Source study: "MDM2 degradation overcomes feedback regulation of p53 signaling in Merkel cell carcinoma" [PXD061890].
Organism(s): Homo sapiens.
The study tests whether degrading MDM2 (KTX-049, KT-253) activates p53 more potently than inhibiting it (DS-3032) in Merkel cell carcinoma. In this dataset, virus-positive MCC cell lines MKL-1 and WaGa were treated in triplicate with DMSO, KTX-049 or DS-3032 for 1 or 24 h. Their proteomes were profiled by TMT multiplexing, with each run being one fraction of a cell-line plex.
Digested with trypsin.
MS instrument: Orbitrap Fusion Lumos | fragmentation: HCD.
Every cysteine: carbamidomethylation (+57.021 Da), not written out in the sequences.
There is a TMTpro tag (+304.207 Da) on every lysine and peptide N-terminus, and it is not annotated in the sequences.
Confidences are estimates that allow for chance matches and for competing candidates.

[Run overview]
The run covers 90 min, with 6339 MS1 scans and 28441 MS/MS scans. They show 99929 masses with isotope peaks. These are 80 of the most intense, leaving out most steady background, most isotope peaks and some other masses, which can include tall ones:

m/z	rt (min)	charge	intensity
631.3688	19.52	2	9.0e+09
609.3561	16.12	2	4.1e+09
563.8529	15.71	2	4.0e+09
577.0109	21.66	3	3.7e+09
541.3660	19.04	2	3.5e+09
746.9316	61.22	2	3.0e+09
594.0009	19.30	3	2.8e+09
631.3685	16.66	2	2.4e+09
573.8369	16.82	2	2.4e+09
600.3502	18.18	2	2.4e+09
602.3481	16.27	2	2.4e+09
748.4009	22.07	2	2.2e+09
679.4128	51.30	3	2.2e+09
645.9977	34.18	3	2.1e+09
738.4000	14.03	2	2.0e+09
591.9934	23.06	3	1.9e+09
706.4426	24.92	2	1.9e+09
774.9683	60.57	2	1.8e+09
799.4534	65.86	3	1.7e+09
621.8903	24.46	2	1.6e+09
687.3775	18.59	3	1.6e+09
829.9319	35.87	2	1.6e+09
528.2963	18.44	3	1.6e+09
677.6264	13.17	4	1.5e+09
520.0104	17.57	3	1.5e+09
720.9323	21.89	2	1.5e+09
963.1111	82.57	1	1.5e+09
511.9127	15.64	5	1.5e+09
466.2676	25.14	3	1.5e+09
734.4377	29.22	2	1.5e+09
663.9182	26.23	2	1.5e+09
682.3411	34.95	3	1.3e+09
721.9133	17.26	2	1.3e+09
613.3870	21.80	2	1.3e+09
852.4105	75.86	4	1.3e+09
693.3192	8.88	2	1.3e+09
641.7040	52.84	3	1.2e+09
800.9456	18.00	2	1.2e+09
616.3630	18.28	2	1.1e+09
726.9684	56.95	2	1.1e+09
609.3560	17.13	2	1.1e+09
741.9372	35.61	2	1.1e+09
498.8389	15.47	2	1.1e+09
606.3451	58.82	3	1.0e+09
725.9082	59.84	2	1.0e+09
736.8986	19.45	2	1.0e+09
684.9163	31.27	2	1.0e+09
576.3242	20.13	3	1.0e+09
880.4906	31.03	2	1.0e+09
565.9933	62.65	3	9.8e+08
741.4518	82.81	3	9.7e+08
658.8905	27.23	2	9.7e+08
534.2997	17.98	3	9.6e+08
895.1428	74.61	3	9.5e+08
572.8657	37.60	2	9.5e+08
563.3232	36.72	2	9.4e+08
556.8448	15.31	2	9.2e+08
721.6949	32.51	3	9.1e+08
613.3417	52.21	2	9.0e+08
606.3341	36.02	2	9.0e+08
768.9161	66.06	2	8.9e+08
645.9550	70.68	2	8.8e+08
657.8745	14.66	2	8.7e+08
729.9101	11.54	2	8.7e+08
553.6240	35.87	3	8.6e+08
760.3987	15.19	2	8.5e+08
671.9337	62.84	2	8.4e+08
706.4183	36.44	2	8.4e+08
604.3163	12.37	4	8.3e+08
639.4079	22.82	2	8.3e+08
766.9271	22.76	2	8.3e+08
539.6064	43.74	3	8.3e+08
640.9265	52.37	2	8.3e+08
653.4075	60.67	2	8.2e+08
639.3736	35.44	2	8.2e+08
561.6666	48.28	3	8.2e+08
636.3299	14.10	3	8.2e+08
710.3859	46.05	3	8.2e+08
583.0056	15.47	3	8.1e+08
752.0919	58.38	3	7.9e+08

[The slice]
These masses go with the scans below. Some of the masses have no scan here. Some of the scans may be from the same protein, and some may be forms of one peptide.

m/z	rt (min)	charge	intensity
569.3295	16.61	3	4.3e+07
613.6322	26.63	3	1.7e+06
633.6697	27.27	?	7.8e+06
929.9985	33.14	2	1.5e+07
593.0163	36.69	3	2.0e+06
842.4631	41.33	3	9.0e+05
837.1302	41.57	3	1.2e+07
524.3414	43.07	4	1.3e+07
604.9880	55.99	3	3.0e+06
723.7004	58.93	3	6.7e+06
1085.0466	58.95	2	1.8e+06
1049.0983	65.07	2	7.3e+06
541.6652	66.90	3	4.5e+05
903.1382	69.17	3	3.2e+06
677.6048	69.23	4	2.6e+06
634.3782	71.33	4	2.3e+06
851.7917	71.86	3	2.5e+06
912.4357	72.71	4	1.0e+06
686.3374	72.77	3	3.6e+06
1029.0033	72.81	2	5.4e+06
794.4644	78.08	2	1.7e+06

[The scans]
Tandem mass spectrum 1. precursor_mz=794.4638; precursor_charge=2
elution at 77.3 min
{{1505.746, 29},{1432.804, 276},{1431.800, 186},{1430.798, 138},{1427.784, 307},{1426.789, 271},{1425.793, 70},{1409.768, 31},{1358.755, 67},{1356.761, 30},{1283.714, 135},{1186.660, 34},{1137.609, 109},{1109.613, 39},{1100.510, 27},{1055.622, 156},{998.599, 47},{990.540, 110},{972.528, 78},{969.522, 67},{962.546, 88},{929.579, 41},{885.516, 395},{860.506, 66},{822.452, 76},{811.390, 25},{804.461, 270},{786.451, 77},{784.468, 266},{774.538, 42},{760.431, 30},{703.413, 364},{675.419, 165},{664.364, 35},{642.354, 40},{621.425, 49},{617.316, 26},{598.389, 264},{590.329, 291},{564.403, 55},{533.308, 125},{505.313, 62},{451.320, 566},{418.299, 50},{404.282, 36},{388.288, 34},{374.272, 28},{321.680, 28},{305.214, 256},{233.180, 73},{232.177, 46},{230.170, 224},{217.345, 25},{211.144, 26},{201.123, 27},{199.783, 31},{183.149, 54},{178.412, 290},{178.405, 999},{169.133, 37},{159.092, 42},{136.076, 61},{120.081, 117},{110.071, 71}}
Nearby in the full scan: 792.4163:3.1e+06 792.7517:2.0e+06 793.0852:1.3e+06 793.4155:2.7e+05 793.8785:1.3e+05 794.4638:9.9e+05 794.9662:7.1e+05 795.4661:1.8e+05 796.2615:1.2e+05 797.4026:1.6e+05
Sequences that fit:
1. PMGITWFK	almost certain, 99%
Explained peaks: 451.320: y1; 598.389: y2; 784.468: y3; 885.516: y4; 998.599: y5; 1055.622: y6; 1186.660: y7; 533.308: b2; 590.329: b3; 703.413: b4; 804.461: b5; 990.540: b6; 1137.609: b7; 786.451: b5-H2O; 972.528: b6-H2O; 374.272: a1; 505.313: a2; 675.419: a4; 962.546: a6; 1109.613: a7; 120.081: imm F; 159.092: imm W; 305.214: whole tag

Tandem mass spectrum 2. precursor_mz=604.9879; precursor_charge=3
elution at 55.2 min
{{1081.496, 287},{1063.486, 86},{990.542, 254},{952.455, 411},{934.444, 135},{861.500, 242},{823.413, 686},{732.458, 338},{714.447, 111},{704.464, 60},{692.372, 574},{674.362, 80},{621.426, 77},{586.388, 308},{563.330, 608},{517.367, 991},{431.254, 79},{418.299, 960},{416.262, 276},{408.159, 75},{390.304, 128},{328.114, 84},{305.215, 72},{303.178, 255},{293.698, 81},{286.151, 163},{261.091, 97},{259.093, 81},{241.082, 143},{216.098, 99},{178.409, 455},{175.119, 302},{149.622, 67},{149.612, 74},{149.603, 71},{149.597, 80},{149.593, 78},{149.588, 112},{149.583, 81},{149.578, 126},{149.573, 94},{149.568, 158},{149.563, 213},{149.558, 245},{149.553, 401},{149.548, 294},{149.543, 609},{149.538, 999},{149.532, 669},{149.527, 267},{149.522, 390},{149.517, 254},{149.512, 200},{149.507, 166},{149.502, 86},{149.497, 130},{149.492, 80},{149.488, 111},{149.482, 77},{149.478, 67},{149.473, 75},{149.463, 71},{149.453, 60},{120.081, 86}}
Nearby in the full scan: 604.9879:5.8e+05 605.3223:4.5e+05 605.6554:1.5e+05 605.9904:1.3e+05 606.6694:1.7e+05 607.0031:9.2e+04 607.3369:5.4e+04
Sequences that fit:
1. LVSQEEMEFIQR	almost certain, 99%
Explained peaks: 175.119: y1; 303.178: y2; 416.262: y3; 563.330: y4; 692.372: y5; 823.413: y6; 952.455: y7; 1081.496: y8; 418.299: b1; 517.367: b2; 732.458: b4; 861.500: b5; 990.542: b6; 286.151: y2-NH3; 674.362: y5-H2O; 934.444: y7-H2O; 1063.486: y8-H2O; 586.388: b3-H2O; 714.447: b4-H2O; 390.304: a1; 704.464: a4; 216.098: internal SQ; 241.082: internal EE-H2O; 259.093: internal EE; 261.091: internal EM; 408.159: internal MEF; 120.081: imm F; 305.215: whole tag

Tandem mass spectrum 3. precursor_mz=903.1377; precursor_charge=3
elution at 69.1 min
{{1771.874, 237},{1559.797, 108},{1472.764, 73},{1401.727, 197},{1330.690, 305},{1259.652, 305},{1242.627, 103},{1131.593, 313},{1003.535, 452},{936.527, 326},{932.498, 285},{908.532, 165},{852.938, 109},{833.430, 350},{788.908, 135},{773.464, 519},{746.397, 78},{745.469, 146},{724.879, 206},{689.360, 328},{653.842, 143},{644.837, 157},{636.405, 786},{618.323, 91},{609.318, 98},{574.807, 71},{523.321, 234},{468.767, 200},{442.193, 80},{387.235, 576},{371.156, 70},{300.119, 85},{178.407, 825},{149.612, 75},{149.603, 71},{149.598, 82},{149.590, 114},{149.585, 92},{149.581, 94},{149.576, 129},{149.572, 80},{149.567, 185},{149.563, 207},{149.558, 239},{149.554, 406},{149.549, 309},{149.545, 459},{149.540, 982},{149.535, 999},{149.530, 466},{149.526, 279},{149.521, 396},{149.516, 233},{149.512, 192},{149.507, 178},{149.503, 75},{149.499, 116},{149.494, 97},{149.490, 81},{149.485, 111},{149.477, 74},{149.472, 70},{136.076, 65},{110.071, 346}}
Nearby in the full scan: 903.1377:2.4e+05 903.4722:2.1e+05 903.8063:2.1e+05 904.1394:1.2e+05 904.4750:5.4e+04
Sequences that fit:
1. AFLHYPDSAAAQQAVSCLQGLR	almost certain, 99%
Explained peaks: 746.397: y6; 833.430: y7; 932.498: y8; 1003.535: y9; 1131.593: y10; 1259.652: y11; 1330.690: y12; 1401.727: y13; 1472.764: y14; 1559.797: y15; 1771.874: y17; 523.321: b2; 636.405: b3; 773.464: b4; 387.235: b4++; 936.527: b5; 468.767: b5++; 574.807: b7++; 618.323: b8++; 653.842: b9++; 689.360: b10++; 724.879: b11++; 788.908: b12++; 852.938: b13++; 1242.627: y11-NH3; 609.318: b8-H2O++; 644.837: b9-H2O++; 745.469: a4; 908.532: a5; 300.119: internal PDS; 371.156: internal PDSA; 442.193: internal PDSAA; 110.071: imm H; 136.076: imm Y

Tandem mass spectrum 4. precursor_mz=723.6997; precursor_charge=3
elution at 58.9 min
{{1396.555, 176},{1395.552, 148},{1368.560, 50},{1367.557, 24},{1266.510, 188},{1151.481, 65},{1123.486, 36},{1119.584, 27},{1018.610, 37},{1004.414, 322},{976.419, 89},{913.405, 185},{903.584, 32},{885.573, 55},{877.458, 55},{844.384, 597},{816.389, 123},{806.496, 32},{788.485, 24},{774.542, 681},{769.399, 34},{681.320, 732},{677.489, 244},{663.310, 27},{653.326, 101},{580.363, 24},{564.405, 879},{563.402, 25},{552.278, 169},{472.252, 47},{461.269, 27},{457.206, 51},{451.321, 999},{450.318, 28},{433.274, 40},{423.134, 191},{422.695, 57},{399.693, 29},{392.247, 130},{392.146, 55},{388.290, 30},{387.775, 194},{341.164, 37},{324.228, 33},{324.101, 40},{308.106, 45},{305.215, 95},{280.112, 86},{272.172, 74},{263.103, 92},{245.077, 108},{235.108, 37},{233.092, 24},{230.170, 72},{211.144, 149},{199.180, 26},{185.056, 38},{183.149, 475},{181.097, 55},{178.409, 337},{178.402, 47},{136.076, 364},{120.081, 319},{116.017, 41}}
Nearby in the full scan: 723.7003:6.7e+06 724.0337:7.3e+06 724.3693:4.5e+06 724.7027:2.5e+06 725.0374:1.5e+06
Sequences that fit:
1. SCEYCFDEPLLK	almost certain, 99%
Explained peaks: 451.321: y1; 564.405: y2; 677.489: y3; 774.542: y4; 387.775: y4++; 903.584: y5; 1018.610: y6; 392.247: b1; 552.278: b2; 681.320: b3; 844.384: b4; 1004.414: b5; 1151.481: b6; 1266.510: b7; 1395.552: b8; 885.573: y5-H2O; 663.310: b3-H2O; 653.326: a3; 816.389: a4; 976.419: a5; 1123.486: a6; 1367.557: a8; 183.149: internal PL-CO; 211.144: internal PL; 235.108: internal FD-CO; 245.077: internal DE; 263.103: internal FD; 280.112: internal CF-CO; 308.106: internal CF; 324.101: internal YC; 324.228: internal PLL; 392.146: internal FDE; 423.134: internal CFD; 120.081: imm F; 136.076: imm Y; 305.215: whole tag; 1396.555: b8 13C

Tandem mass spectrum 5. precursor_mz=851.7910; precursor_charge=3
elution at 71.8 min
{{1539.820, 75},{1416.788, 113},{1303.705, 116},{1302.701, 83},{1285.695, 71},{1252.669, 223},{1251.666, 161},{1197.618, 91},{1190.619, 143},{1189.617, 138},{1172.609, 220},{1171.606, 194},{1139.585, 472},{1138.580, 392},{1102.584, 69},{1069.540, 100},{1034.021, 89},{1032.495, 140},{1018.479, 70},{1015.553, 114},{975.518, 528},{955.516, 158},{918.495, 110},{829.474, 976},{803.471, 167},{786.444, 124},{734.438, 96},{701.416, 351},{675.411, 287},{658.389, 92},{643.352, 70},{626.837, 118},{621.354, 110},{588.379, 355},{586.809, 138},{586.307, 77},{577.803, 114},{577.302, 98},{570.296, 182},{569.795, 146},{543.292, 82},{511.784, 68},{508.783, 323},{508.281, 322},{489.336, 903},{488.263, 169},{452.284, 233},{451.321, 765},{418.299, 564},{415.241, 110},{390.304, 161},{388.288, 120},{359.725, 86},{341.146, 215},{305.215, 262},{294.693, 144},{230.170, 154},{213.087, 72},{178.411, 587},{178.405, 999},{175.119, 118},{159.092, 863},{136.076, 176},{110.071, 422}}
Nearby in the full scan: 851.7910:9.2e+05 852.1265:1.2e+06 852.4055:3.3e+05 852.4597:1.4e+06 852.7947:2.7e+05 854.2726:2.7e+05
Sequences that fit:
1. IAPDQWSSLLYGDQSHK	almost certain, 99%
Explained peaks: 451.321: y1; 588.379: y2; 294.693: y2++; 675.411: y3; 803.471: y4; 918.495: y5; 975.518: y6; 488.263: y6++; 1138.580: y7; 569.795: y7++; 1251.666: y8; 418.299: b1; 489.336: b2; 701.416: b4; 829.474: b5; 1015.553: b6; 1102.584: b7; 1189.617: b8; 1302.701: b9; 658.389: y3-NH3; 786.444: y4-NH3; 1171.606: b8-H2O; 390.304: a1; 213.087: internal PD; 341.146: internal PDQ; 110.071: imm H; 136.076: imm Y; 159.092: imm W; 305.215: whole tag; 570.296: y7++ 13C; 1139.585: y7 13C; 1172.609: b8-H2O 13C; 1190.619: b8 13C; 1252.669: y8 13C; 1303.705: b9 13C

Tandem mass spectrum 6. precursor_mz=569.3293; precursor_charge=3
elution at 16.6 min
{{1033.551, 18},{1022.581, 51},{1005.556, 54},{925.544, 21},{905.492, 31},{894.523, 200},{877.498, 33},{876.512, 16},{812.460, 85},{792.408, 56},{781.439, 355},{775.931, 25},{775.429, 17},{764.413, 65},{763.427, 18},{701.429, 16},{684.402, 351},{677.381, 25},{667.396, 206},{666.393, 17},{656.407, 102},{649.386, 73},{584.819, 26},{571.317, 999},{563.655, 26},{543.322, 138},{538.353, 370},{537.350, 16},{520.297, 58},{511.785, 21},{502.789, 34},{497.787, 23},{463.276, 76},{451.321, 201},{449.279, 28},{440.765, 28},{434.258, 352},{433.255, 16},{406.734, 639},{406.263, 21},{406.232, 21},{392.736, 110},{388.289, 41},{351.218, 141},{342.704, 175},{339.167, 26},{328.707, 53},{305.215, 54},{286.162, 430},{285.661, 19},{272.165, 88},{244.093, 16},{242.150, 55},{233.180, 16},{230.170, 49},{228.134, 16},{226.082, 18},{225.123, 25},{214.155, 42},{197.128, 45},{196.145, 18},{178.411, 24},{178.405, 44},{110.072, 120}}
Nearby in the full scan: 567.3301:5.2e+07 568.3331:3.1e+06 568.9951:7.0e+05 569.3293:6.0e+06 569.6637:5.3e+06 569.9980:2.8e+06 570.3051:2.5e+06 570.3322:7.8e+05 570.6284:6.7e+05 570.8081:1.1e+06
Sequences that fit:
1. EHIQLNESK	almost certain, 99%
Explained peaks: 451.321: y1; 538.353: y2; 667.396: y3; 781.439: y4; 894.523: y5; 1022.581: y6; 434.258: b1; 571.317: b2; 286.162: b2++; 684.402: b3; 342.704: b3++; 812.460: b4; 406.734: b4++; 925.544: b5; 463.276: b5++; 520.297: b6++; 584.819: b7++; 649.386: y3-H2O; 763.427: y4-H2O; 764.413: y4-NH3; 876.512: y5-H2O; 877.498: y5-NH3; 1005.556: y6-NH3; 502.789: y6-H2O++; 666.393: b3-H2O; 406.263: a1; 543.322: a2; 656.407: a3; 563.655: p-NH3+++; 214.155: internal IQ-CO; 226.082: internal NE-H2O; 228.134: internal LN; 242.150: internal IQ; 244.093: internal NE; 110.072: imm H; 305.215: whole tag

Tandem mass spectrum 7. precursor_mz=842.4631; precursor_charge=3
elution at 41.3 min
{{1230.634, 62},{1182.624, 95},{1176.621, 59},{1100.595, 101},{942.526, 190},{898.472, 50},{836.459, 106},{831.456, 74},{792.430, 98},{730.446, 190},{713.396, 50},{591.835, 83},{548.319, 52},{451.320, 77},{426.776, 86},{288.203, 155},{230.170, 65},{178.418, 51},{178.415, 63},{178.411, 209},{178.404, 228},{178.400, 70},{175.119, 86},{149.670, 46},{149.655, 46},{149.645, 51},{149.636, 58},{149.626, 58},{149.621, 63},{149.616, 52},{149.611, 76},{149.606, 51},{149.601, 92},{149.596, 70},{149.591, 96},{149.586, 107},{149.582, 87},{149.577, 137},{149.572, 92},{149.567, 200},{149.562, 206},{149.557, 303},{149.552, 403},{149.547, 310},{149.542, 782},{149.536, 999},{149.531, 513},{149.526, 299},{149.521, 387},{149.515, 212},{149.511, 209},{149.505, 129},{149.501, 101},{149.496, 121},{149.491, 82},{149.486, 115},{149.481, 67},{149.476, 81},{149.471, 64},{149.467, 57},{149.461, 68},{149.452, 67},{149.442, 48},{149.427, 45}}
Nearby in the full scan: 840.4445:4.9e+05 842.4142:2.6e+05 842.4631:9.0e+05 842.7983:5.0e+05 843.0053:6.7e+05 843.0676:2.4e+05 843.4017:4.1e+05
Sequences that fit: no confident match

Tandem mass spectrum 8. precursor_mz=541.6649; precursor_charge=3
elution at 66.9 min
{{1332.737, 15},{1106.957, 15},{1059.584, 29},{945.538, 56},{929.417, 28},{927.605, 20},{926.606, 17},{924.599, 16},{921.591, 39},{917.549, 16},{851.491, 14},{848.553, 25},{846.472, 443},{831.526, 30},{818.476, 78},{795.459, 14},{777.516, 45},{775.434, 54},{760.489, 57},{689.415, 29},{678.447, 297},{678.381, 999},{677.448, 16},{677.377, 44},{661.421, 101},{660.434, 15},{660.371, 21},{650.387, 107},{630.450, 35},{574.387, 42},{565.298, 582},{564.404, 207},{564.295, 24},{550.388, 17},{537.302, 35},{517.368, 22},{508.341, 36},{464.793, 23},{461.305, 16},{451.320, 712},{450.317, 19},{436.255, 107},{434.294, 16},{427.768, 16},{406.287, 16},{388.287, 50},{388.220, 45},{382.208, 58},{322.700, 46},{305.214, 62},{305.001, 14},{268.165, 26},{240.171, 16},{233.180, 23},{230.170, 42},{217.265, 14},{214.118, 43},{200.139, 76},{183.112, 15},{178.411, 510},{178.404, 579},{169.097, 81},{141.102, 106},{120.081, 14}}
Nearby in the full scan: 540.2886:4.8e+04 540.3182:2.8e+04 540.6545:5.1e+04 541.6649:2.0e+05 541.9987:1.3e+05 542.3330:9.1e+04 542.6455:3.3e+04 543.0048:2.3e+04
Sequences that fit:
1. MELPAVNLK	almost certain, 99%
Explained peaks: 451.320: y1; 564.404: y2; 678.447: y3; 777.516: y4; 848.553: y5; 436.255: b1; 565.298: b2; 678.381: b3; 775.434: b4; 846.472: b5; 945.538: b6; 1059.584: b7; 434.294: y1-NH3; 660.434: y3-H2O; 661.421: y3-NH3; 760.489: y4-NH3; 831.526: y5-NH3; 464.793: y6-NH3++; 660.371: b3-H2O; 537.302: a2; 650.387: a3; 818.476: a5; 917.549: a6; 141.102: internal PA-CO; 169.097: internal PA; 214.118: internal VN; 268.165: internal PAV; 382.208: internal PAVN; 305.214: whole tag

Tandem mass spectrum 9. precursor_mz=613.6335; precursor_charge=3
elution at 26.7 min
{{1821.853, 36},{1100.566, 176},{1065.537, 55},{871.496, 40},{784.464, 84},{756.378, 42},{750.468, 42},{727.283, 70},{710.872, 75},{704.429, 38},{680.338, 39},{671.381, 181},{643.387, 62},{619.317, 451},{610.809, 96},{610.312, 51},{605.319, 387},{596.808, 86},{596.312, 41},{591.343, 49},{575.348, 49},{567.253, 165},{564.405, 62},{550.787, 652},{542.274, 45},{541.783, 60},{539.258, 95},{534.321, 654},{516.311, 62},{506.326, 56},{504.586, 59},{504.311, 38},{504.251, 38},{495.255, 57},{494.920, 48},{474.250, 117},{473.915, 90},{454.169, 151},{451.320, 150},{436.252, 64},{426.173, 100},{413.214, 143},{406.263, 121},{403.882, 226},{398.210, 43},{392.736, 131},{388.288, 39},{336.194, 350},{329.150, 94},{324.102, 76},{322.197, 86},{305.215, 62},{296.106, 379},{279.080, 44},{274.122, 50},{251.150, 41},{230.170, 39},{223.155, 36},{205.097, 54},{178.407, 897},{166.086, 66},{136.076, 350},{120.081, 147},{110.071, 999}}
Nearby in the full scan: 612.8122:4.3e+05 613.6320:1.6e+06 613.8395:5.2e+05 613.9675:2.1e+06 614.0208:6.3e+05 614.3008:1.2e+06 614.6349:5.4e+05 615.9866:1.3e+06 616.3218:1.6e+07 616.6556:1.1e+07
Sequences that fit:
1. TQHLSNDHICYF	almost certain, 99%
Explained peaks: 166.086: y1; 329.150: y2; 406.263: b1; 534.321: b2; 671.381: b3; 336.194: b3++; 784.464: b4; 392.736: b4++; 871.496: b5; 436.252: b5++; 1100.566: b7; 550.787: b7++; 619.317: b8++; 516.311: b2-H2O; 541.783: b7-H2O++; 542.274: b7-NH3++; 610.312: b8-H2O++; 610.809: b8-NH3++; 506.326: a2; 643.387: a3; 223.155: internal HL-CO; 251.150: internal HL; 274.122: internal IC; 296.106: internal CY-CO; 324.102: internal CY; 454.169: internal SNDH; 110.071: imm H; 120.081: imm F; 136.076: imm Y; 305.215: whole tag

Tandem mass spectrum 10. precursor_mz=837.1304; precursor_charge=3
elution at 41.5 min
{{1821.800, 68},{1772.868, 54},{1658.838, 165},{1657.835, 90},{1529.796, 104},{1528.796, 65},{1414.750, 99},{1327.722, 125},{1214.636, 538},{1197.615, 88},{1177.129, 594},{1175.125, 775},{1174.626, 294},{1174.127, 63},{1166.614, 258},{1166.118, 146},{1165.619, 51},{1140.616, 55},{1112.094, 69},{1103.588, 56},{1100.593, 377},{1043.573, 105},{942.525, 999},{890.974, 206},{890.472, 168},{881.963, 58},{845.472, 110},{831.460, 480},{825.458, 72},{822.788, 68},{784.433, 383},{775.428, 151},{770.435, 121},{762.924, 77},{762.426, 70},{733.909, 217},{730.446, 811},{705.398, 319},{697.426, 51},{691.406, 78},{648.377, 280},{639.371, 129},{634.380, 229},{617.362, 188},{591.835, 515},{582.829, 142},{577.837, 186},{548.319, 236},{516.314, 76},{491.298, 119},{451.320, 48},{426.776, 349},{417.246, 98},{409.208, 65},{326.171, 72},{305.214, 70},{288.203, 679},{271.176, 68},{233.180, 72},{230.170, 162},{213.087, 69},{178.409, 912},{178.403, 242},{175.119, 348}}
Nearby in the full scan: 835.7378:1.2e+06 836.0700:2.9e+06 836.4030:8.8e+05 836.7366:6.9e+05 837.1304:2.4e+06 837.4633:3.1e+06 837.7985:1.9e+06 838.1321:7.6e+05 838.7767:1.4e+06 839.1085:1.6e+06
Sequences that fit:
1. KDENSINGTPDITVEIR	almost certain, 99%
Explained peaks: 175.119: y1; 288.203: y2; 417.246: y3; 516.314: y4; 617.362: y5; 730.446: y6; 845.472: y7; 942.525: y8; 1043.573: y9; 1100.593: y10; 1214.636: y11; 1327.722: y12; 1414.750: y13; 1528.796: y14; 1657.835: y15; 1772.868: y16; 426.776: b2++; 491.298: b3++; 548.319: b4++; 591.835: b5++; 648.377: b6++; 705.398: b7++; 733.909: b8++; 784.433: b9++; 890.472: b11++; 271.176: y2-NH3; 1197.615: y11-NH3; 582.829: b5-H2O++; 639.371: b6-H2O++; 775.428: b9-H2O++; 881.963: b11-NH3++; 831.460: p-NH3+++; 213.087: internal PD; 326.171: internal PDI; 305.214: whole tag; 890.974: b11++ 13C; 1529.796: y14 13C; 1658.838: y15 13C

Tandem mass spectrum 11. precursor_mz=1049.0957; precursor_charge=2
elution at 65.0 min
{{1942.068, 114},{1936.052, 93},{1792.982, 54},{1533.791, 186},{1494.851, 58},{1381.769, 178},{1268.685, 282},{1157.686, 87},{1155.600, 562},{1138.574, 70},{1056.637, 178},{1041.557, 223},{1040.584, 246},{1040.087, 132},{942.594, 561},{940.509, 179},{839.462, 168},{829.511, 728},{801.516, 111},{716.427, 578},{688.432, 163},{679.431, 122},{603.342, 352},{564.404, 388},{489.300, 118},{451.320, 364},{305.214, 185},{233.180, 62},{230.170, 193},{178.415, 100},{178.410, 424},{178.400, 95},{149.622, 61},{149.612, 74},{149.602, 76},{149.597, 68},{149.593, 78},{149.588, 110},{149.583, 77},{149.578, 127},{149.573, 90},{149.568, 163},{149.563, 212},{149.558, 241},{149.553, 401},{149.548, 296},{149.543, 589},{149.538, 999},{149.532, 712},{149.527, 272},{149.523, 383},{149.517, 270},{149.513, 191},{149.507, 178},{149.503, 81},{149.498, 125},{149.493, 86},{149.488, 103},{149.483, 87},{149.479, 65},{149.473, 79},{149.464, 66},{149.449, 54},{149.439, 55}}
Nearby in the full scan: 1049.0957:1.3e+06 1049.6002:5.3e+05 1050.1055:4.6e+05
Sequences that fit:
1. PSNLLLNTTCDLK	highly likely, 90%
2. PSNLLINTTCDLK	less likely, 10%
Leucine and isoleucine cannot be told apart here.
Explained peaks, assuming the first: 451.320: y1; 564.404: y2; 679.431: y3; 839.462: y4; 940.509: y5; 1041.557: y6; 1155.600: y7; 1268.685: y8; 1381.769: y9; 1494.851: y10; 489.300: b2; 603.342: b3; 716.427: b4; 829.511: b5; 942.594: b6; 1056.637: b7; 1157.686: b8; 1533.791: b11; 1138.574: y7-NH3; 688.432: a4; 801.516: a5; 1040.087: p-H2O++; 1040.584: p-NH3++; 305.214: whole tag

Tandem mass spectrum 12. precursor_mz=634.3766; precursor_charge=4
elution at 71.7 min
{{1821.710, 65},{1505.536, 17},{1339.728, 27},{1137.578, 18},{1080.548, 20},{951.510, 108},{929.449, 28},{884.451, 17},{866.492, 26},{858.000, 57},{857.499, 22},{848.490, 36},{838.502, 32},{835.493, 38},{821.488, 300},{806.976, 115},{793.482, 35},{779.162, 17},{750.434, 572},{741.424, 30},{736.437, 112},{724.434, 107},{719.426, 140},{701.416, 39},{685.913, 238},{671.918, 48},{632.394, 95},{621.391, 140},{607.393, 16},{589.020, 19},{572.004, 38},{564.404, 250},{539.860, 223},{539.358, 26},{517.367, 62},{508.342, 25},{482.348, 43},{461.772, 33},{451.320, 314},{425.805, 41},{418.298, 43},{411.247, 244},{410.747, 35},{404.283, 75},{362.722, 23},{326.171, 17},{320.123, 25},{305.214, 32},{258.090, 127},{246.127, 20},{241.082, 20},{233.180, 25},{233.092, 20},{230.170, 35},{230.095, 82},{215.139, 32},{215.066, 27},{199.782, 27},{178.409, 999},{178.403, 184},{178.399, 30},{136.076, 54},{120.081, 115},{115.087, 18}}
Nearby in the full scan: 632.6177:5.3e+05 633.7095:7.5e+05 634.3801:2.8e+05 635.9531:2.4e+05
Sequences that fit:
1. LKLDYEEITPCLK	almost certain, 99%
Explained peaks: 451.320: y1; 564.404: y2; 724.434: y3; 362.722: y3++; 821.488: y4; 411.247: y4++; 461.772: y5++; 418.298: b1; 425.805: b2++; 482.348: b3++; 539.860: b4++; 621.391: b5++; 685.913: b6++; 750.434: b7++; 806.976: b8++; 857.499: b9++; 741.424: b7-H2O++; 848.490: b9-H2O++; 215.139: internal IT; 230.095: internal PC-CO; 258.090: internal PC; 136.076: imm Y; 305.214: whole tag

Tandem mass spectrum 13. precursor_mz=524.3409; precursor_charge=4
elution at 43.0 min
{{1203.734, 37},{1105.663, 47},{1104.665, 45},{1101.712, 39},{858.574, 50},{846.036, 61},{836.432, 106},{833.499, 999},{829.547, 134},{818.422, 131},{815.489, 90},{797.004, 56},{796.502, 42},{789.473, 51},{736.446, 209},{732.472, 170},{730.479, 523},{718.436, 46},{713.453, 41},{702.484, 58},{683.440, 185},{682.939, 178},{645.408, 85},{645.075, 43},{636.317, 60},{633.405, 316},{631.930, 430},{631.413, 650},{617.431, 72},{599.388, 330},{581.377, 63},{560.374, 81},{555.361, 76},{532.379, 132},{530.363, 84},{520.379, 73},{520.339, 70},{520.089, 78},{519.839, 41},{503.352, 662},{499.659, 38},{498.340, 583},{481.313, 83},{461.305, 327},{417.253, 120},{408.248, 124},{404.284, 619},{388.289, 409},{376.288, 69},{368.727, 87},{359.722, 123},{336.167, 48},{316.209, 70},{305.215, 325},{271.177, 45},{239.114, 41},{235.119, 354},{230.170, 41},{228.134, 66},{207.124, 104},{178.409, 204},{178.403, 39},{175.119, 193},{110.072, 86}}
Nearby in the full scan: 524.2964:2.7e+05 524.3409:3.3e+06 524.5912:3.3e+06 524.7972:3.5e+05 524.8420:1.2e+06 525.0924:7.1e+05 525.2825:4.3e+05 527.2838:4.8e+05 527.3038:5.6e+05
Sequences that fit:
1. VVQVVKPHTPLIR	almost certain, 99%
Explained peaks: 175.119: y1; 498.340: y4; 599.388: y5; 736.446: y6; 368.727: y6++; 833.499: y7; 417.253: y7++; 633.405: y8++; 682.939: y9++; 732.472: y10++; 796.502: y11++; 846.036: y12++; 404.284: b1; 503.352: b2; 631.413: b3; 730.479: b4; 829.547: b5; 271.177: y2-NH3; 481.313: y4-NH3; 581.377: y5-H2O; 718.436: y6-H2O; 359.722: y6-H2O++; 815.489: y7-H2O; 408.248: y7-H2O++; 713.453: b4-NH3; 376.288: a1; 702.484: a4; 519.839: p-H2O++++; 520.089: p-NH3++++; 207.124: internal PH-CO; 228.134: internal VQ; 235.119: internal PH; 239.114: internal HT; 336.167: internal PHT; 530.363: internal KP; 532.379: internal VK; 110.072: imm H; 305.215: whole tag; 520.339: p-NH3++++ 13C; 683.440: y9++ 13C; 797.004: y11++ 13C

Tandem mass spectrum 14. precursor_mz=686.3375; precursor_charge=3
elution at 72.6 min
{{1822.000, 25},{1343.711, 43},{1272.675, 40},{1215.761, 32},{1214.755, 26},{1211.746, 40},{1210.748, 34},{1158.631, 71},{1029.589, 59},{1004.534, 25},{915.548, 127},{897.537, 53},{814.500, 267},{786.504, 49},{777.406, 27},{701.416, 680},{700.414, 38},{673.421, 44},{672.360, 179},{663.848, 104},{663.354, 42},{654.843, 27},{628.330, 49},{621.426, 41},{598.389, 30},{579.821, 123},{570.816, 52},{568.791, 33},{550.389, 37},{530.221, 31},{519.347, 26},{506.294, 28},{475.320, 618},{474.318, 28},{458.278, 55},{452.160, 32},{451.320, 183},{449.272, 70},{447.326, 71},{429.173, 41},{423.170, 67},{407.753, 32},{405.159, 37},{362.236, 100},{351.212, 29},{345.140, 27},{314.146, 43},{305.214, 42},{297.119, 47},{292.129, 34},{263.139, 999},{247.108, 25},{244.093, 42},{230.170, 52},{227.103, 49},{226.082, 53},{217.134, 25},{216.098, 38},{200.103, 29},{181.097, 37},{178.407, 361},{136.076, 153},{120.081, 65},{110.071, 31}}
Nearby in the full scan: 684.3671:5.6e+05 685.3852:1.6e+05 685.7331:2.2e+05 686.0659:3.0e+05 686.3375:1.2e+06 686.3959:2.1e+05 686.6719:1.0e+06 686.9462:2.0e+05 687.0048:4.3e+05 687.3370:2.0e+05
Sequences that fit:
1. GLPELTNENAQYCPF	almost certain, 99%
Explained peaks: 263.139: y2; 423.170: y3; 362.236: b1; 475.320: b2; 701.416: b4; 814.500: b5; 915.548: b6; 1029.589: b7; 1158.631: b8; 1272.675: b9; 1343.711: b10; 405.159: y3-H2O; 897.537: b6-H2O; 447.326: a2; 673.421: a4; 786.504: a5; 200.103: internal AQ; 216.098: internal TN; 226.082: internal NE-H2O; 227.103: internal PE; 244.093: internal NE; 292.129: internal QY; 314.146: internal NAQ; 345.140: internal TNE; 429.173: internal NENA; 452.160: internal QYC; 120.081: imm F; 136.076: imm Y; 305.214: whole tag

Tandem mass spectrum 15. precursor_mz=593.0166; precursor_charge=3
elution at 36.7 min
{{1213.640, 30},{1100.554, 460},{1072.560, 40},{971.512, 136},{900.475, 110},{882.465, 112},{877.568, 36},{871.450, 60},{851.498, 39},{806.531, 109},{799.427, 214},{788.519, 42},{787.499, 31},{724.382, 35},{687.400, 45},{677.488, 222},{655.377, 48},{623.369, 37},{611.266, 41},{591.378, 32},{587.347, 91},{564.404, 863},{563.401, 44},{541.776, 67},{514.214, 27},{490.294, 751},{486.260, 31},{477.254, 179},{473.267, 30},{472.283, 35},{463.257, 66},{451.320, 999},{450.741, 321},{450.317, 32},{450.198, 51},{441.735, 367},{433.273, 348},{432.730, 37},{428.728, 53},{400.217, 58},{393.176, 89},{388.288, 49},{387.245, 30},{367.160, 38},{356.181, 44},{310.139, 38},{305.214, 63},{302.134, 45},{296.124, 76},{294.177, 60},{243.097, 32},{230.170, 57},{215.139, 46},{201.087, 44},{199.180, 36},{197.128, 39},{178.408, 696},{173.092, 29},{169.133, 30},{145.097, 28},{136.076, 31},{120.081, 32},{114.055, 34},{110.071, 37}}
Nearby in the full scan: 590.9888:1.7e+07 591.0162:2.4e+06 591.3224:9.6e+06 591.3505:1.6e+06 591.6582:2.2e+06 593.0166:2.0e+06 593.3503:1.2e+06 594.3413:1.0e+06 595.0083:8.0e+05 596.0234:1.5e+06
Sequences that fit:
1. QGPPDTAEIIK	almost certain, 99%
Explained peaks: 451.320: y1; 564.404: y2; 677.488: y3; 806.531: y4; 877.568: y5; 433.273: b1; 490.294: b2; 587.347: b3; 799.427: b5; 900.475: b6; 971.512: b7; 1100.554: b8; 1213.640: b9; 788.519: y4-H2O; 472.283: b2-H2O; 473.267: b2-NH3; 882.465: b6-H2O; 1072.560: a8; 145.097: internal TA-CO; 173.092: internal TA; 201.087: internal AE; 302.134: internal TAE; 310.139: internal PPD; 367.160: internal GPPD; 514.214: internal PDTAE; 611.266: internal PPDTAE; 305.214: whole tag

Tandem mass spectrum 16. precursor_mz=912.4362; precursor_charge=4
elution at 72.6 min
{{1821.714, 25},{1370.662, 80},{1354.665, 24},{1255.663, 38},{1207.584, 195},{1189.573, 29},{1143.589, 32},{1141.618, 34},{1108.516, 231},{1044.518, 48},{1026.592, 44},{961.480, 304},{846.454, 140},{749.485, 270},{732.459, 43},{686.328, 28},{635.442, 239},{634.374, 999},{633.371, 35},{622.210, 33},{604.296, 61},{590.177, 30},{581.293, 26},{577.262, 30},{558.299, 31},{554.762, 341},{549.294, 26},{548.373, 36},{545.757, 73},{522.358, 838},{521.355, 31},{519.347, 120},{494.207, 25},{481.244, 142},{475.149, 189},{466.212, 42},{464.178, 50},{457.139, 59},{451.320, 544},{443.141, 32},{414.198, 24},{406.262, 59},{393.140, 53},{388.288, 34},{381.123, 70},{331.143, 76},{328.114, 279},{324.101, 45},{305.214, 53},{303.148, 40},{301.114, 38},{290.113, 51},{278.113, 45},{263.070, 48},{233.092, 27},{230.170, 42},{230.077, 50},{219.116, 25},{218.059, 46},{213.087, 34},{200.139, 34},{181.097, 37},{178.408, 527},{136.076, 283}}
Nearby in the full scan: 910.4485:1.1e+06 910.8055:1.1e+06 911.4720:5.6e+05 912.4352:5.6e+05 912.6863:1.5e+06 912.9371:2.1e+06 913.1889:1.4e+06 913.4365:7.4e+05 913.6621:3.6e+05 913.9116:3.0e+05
Sequences that fit:
1. TLDPDDM(ox)VYCGIYDNALDNDNYNLAK	almost certain, 99%
Explained peaks: 451.320: y1; 522.358: y2; 635.442: y3; 749.485: y4; 1026.592: y6; 1141.618: y7; 1255.663: y8; 406.262: b1; 519.347: b2; 634.374: b3; 846.454: b5; 961.480: b6; 1108.516: b7; 1207.584: b8; 732.459: y4-NH3; 1044.518: b7-CH4SO; 1143.589: b8-CH4SO; 1189.573: b8-H2O; 213.087: internal DP; 218.059: internal CG; 230.077: internal DN; 263.070: internal DM(ox); 278.113: internal NY; 301.114: internal DNA; 324.101: internal YC; 328.114: internal DPD; 331.143: internal CGI; 381.123: internal YCG; 393.140: internal YDN; 414.198: internal DNAL; 443.141: internal DPDD; 464.178: internal YDNA; 475.149: internal PDDM(ox); 494.207: internal YCGI; 136.076: imm Y; 305.214: whole tag

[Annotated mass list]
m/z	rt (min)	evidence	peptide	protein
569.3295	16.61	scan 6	EHIQLNESK	AGL
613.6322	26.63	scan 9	TQHLSNDHICYF	MAPK1
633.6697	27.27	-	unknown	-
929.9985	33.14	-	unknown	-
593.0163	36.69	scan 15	QGPPDTAEIIK	KGD4
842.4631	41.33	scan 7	unknown	-
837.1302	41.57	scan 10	KDENSINGTPDITVEIR	AGL
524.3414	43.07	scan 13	VVQVVKPHTPLIR	KGD4
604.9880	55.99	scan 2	LVSQEEMEFIQR	KGD4
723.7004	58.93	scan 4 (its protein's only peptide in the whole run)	SCEYCFDEPLLK	CHEK2 (rests on one peptide)
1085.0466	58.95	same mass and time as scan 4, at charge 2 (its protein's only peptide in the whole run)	SCEYCFDEPLLK	CHEK2 (rests on one peptide)
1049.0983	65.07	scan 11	PSNLLLNTTCDLK	MAPK1 (or a close relative)
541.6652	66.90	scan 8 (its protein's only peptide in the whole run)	MELPAVNLK	AGTRAP (rests on one peptide)
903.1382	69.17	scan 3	AFLHYPDSAAAQQAVSCLQGLR	MTHFSD
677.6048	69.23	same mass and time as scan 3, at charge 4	AFLHYPDSAAAQQAVSCLQGLR	MTHFSD
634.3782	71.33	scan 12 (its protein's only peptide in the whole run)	LKLDYEEITPCLK	TBC1D1 (rests on one peptide)
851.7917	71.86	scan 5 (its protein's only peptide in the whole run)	IAPDQWSSLLYGDQSHK	RC3H1 (rests on one peptide)
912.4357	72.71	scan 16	TLDPDDM(ox)VYCGIYDNALDNDNYNLAK	AGL
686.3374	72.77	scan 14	GLPELTNENAQYCPF	AGL
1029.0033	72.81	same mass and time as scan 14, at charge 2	GLPELTNENAQYCPF	AGL
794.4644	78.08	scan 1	PMGITWFK	MTHFSD

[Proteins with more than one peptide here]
- Scans 1 and 3: 2 peptides of Methenyltetrahydrofolate synthase domain-containing protein (MTHFSD, Q2M296). These scans cover residues 220-227 and 345-366 of its 383 residues.
- Scans 2, 13 and 15: 3 peptides of Alpha-ketoglutarate dehydrogenase component 4 (KGD4, P82909). These scans cover residues 12-24, 68-78 and 88-99 of its 103 residues.
- Scans 6, 10, 14 and 16: 4 peptides of Glycogen debranching enzyme (AGL, P35573). These scans cover residues 791-816, 1416-1441 and 1499-1513 of its 1532 residues.
- Scans 9 and 11: 2 peptides of Mitogen-activated protein kinase 1 (MAPK1, P28482). These scans cover residues 118-129 and 152-164 of its 360 residues. 1 of the peptides could also come from a close relative.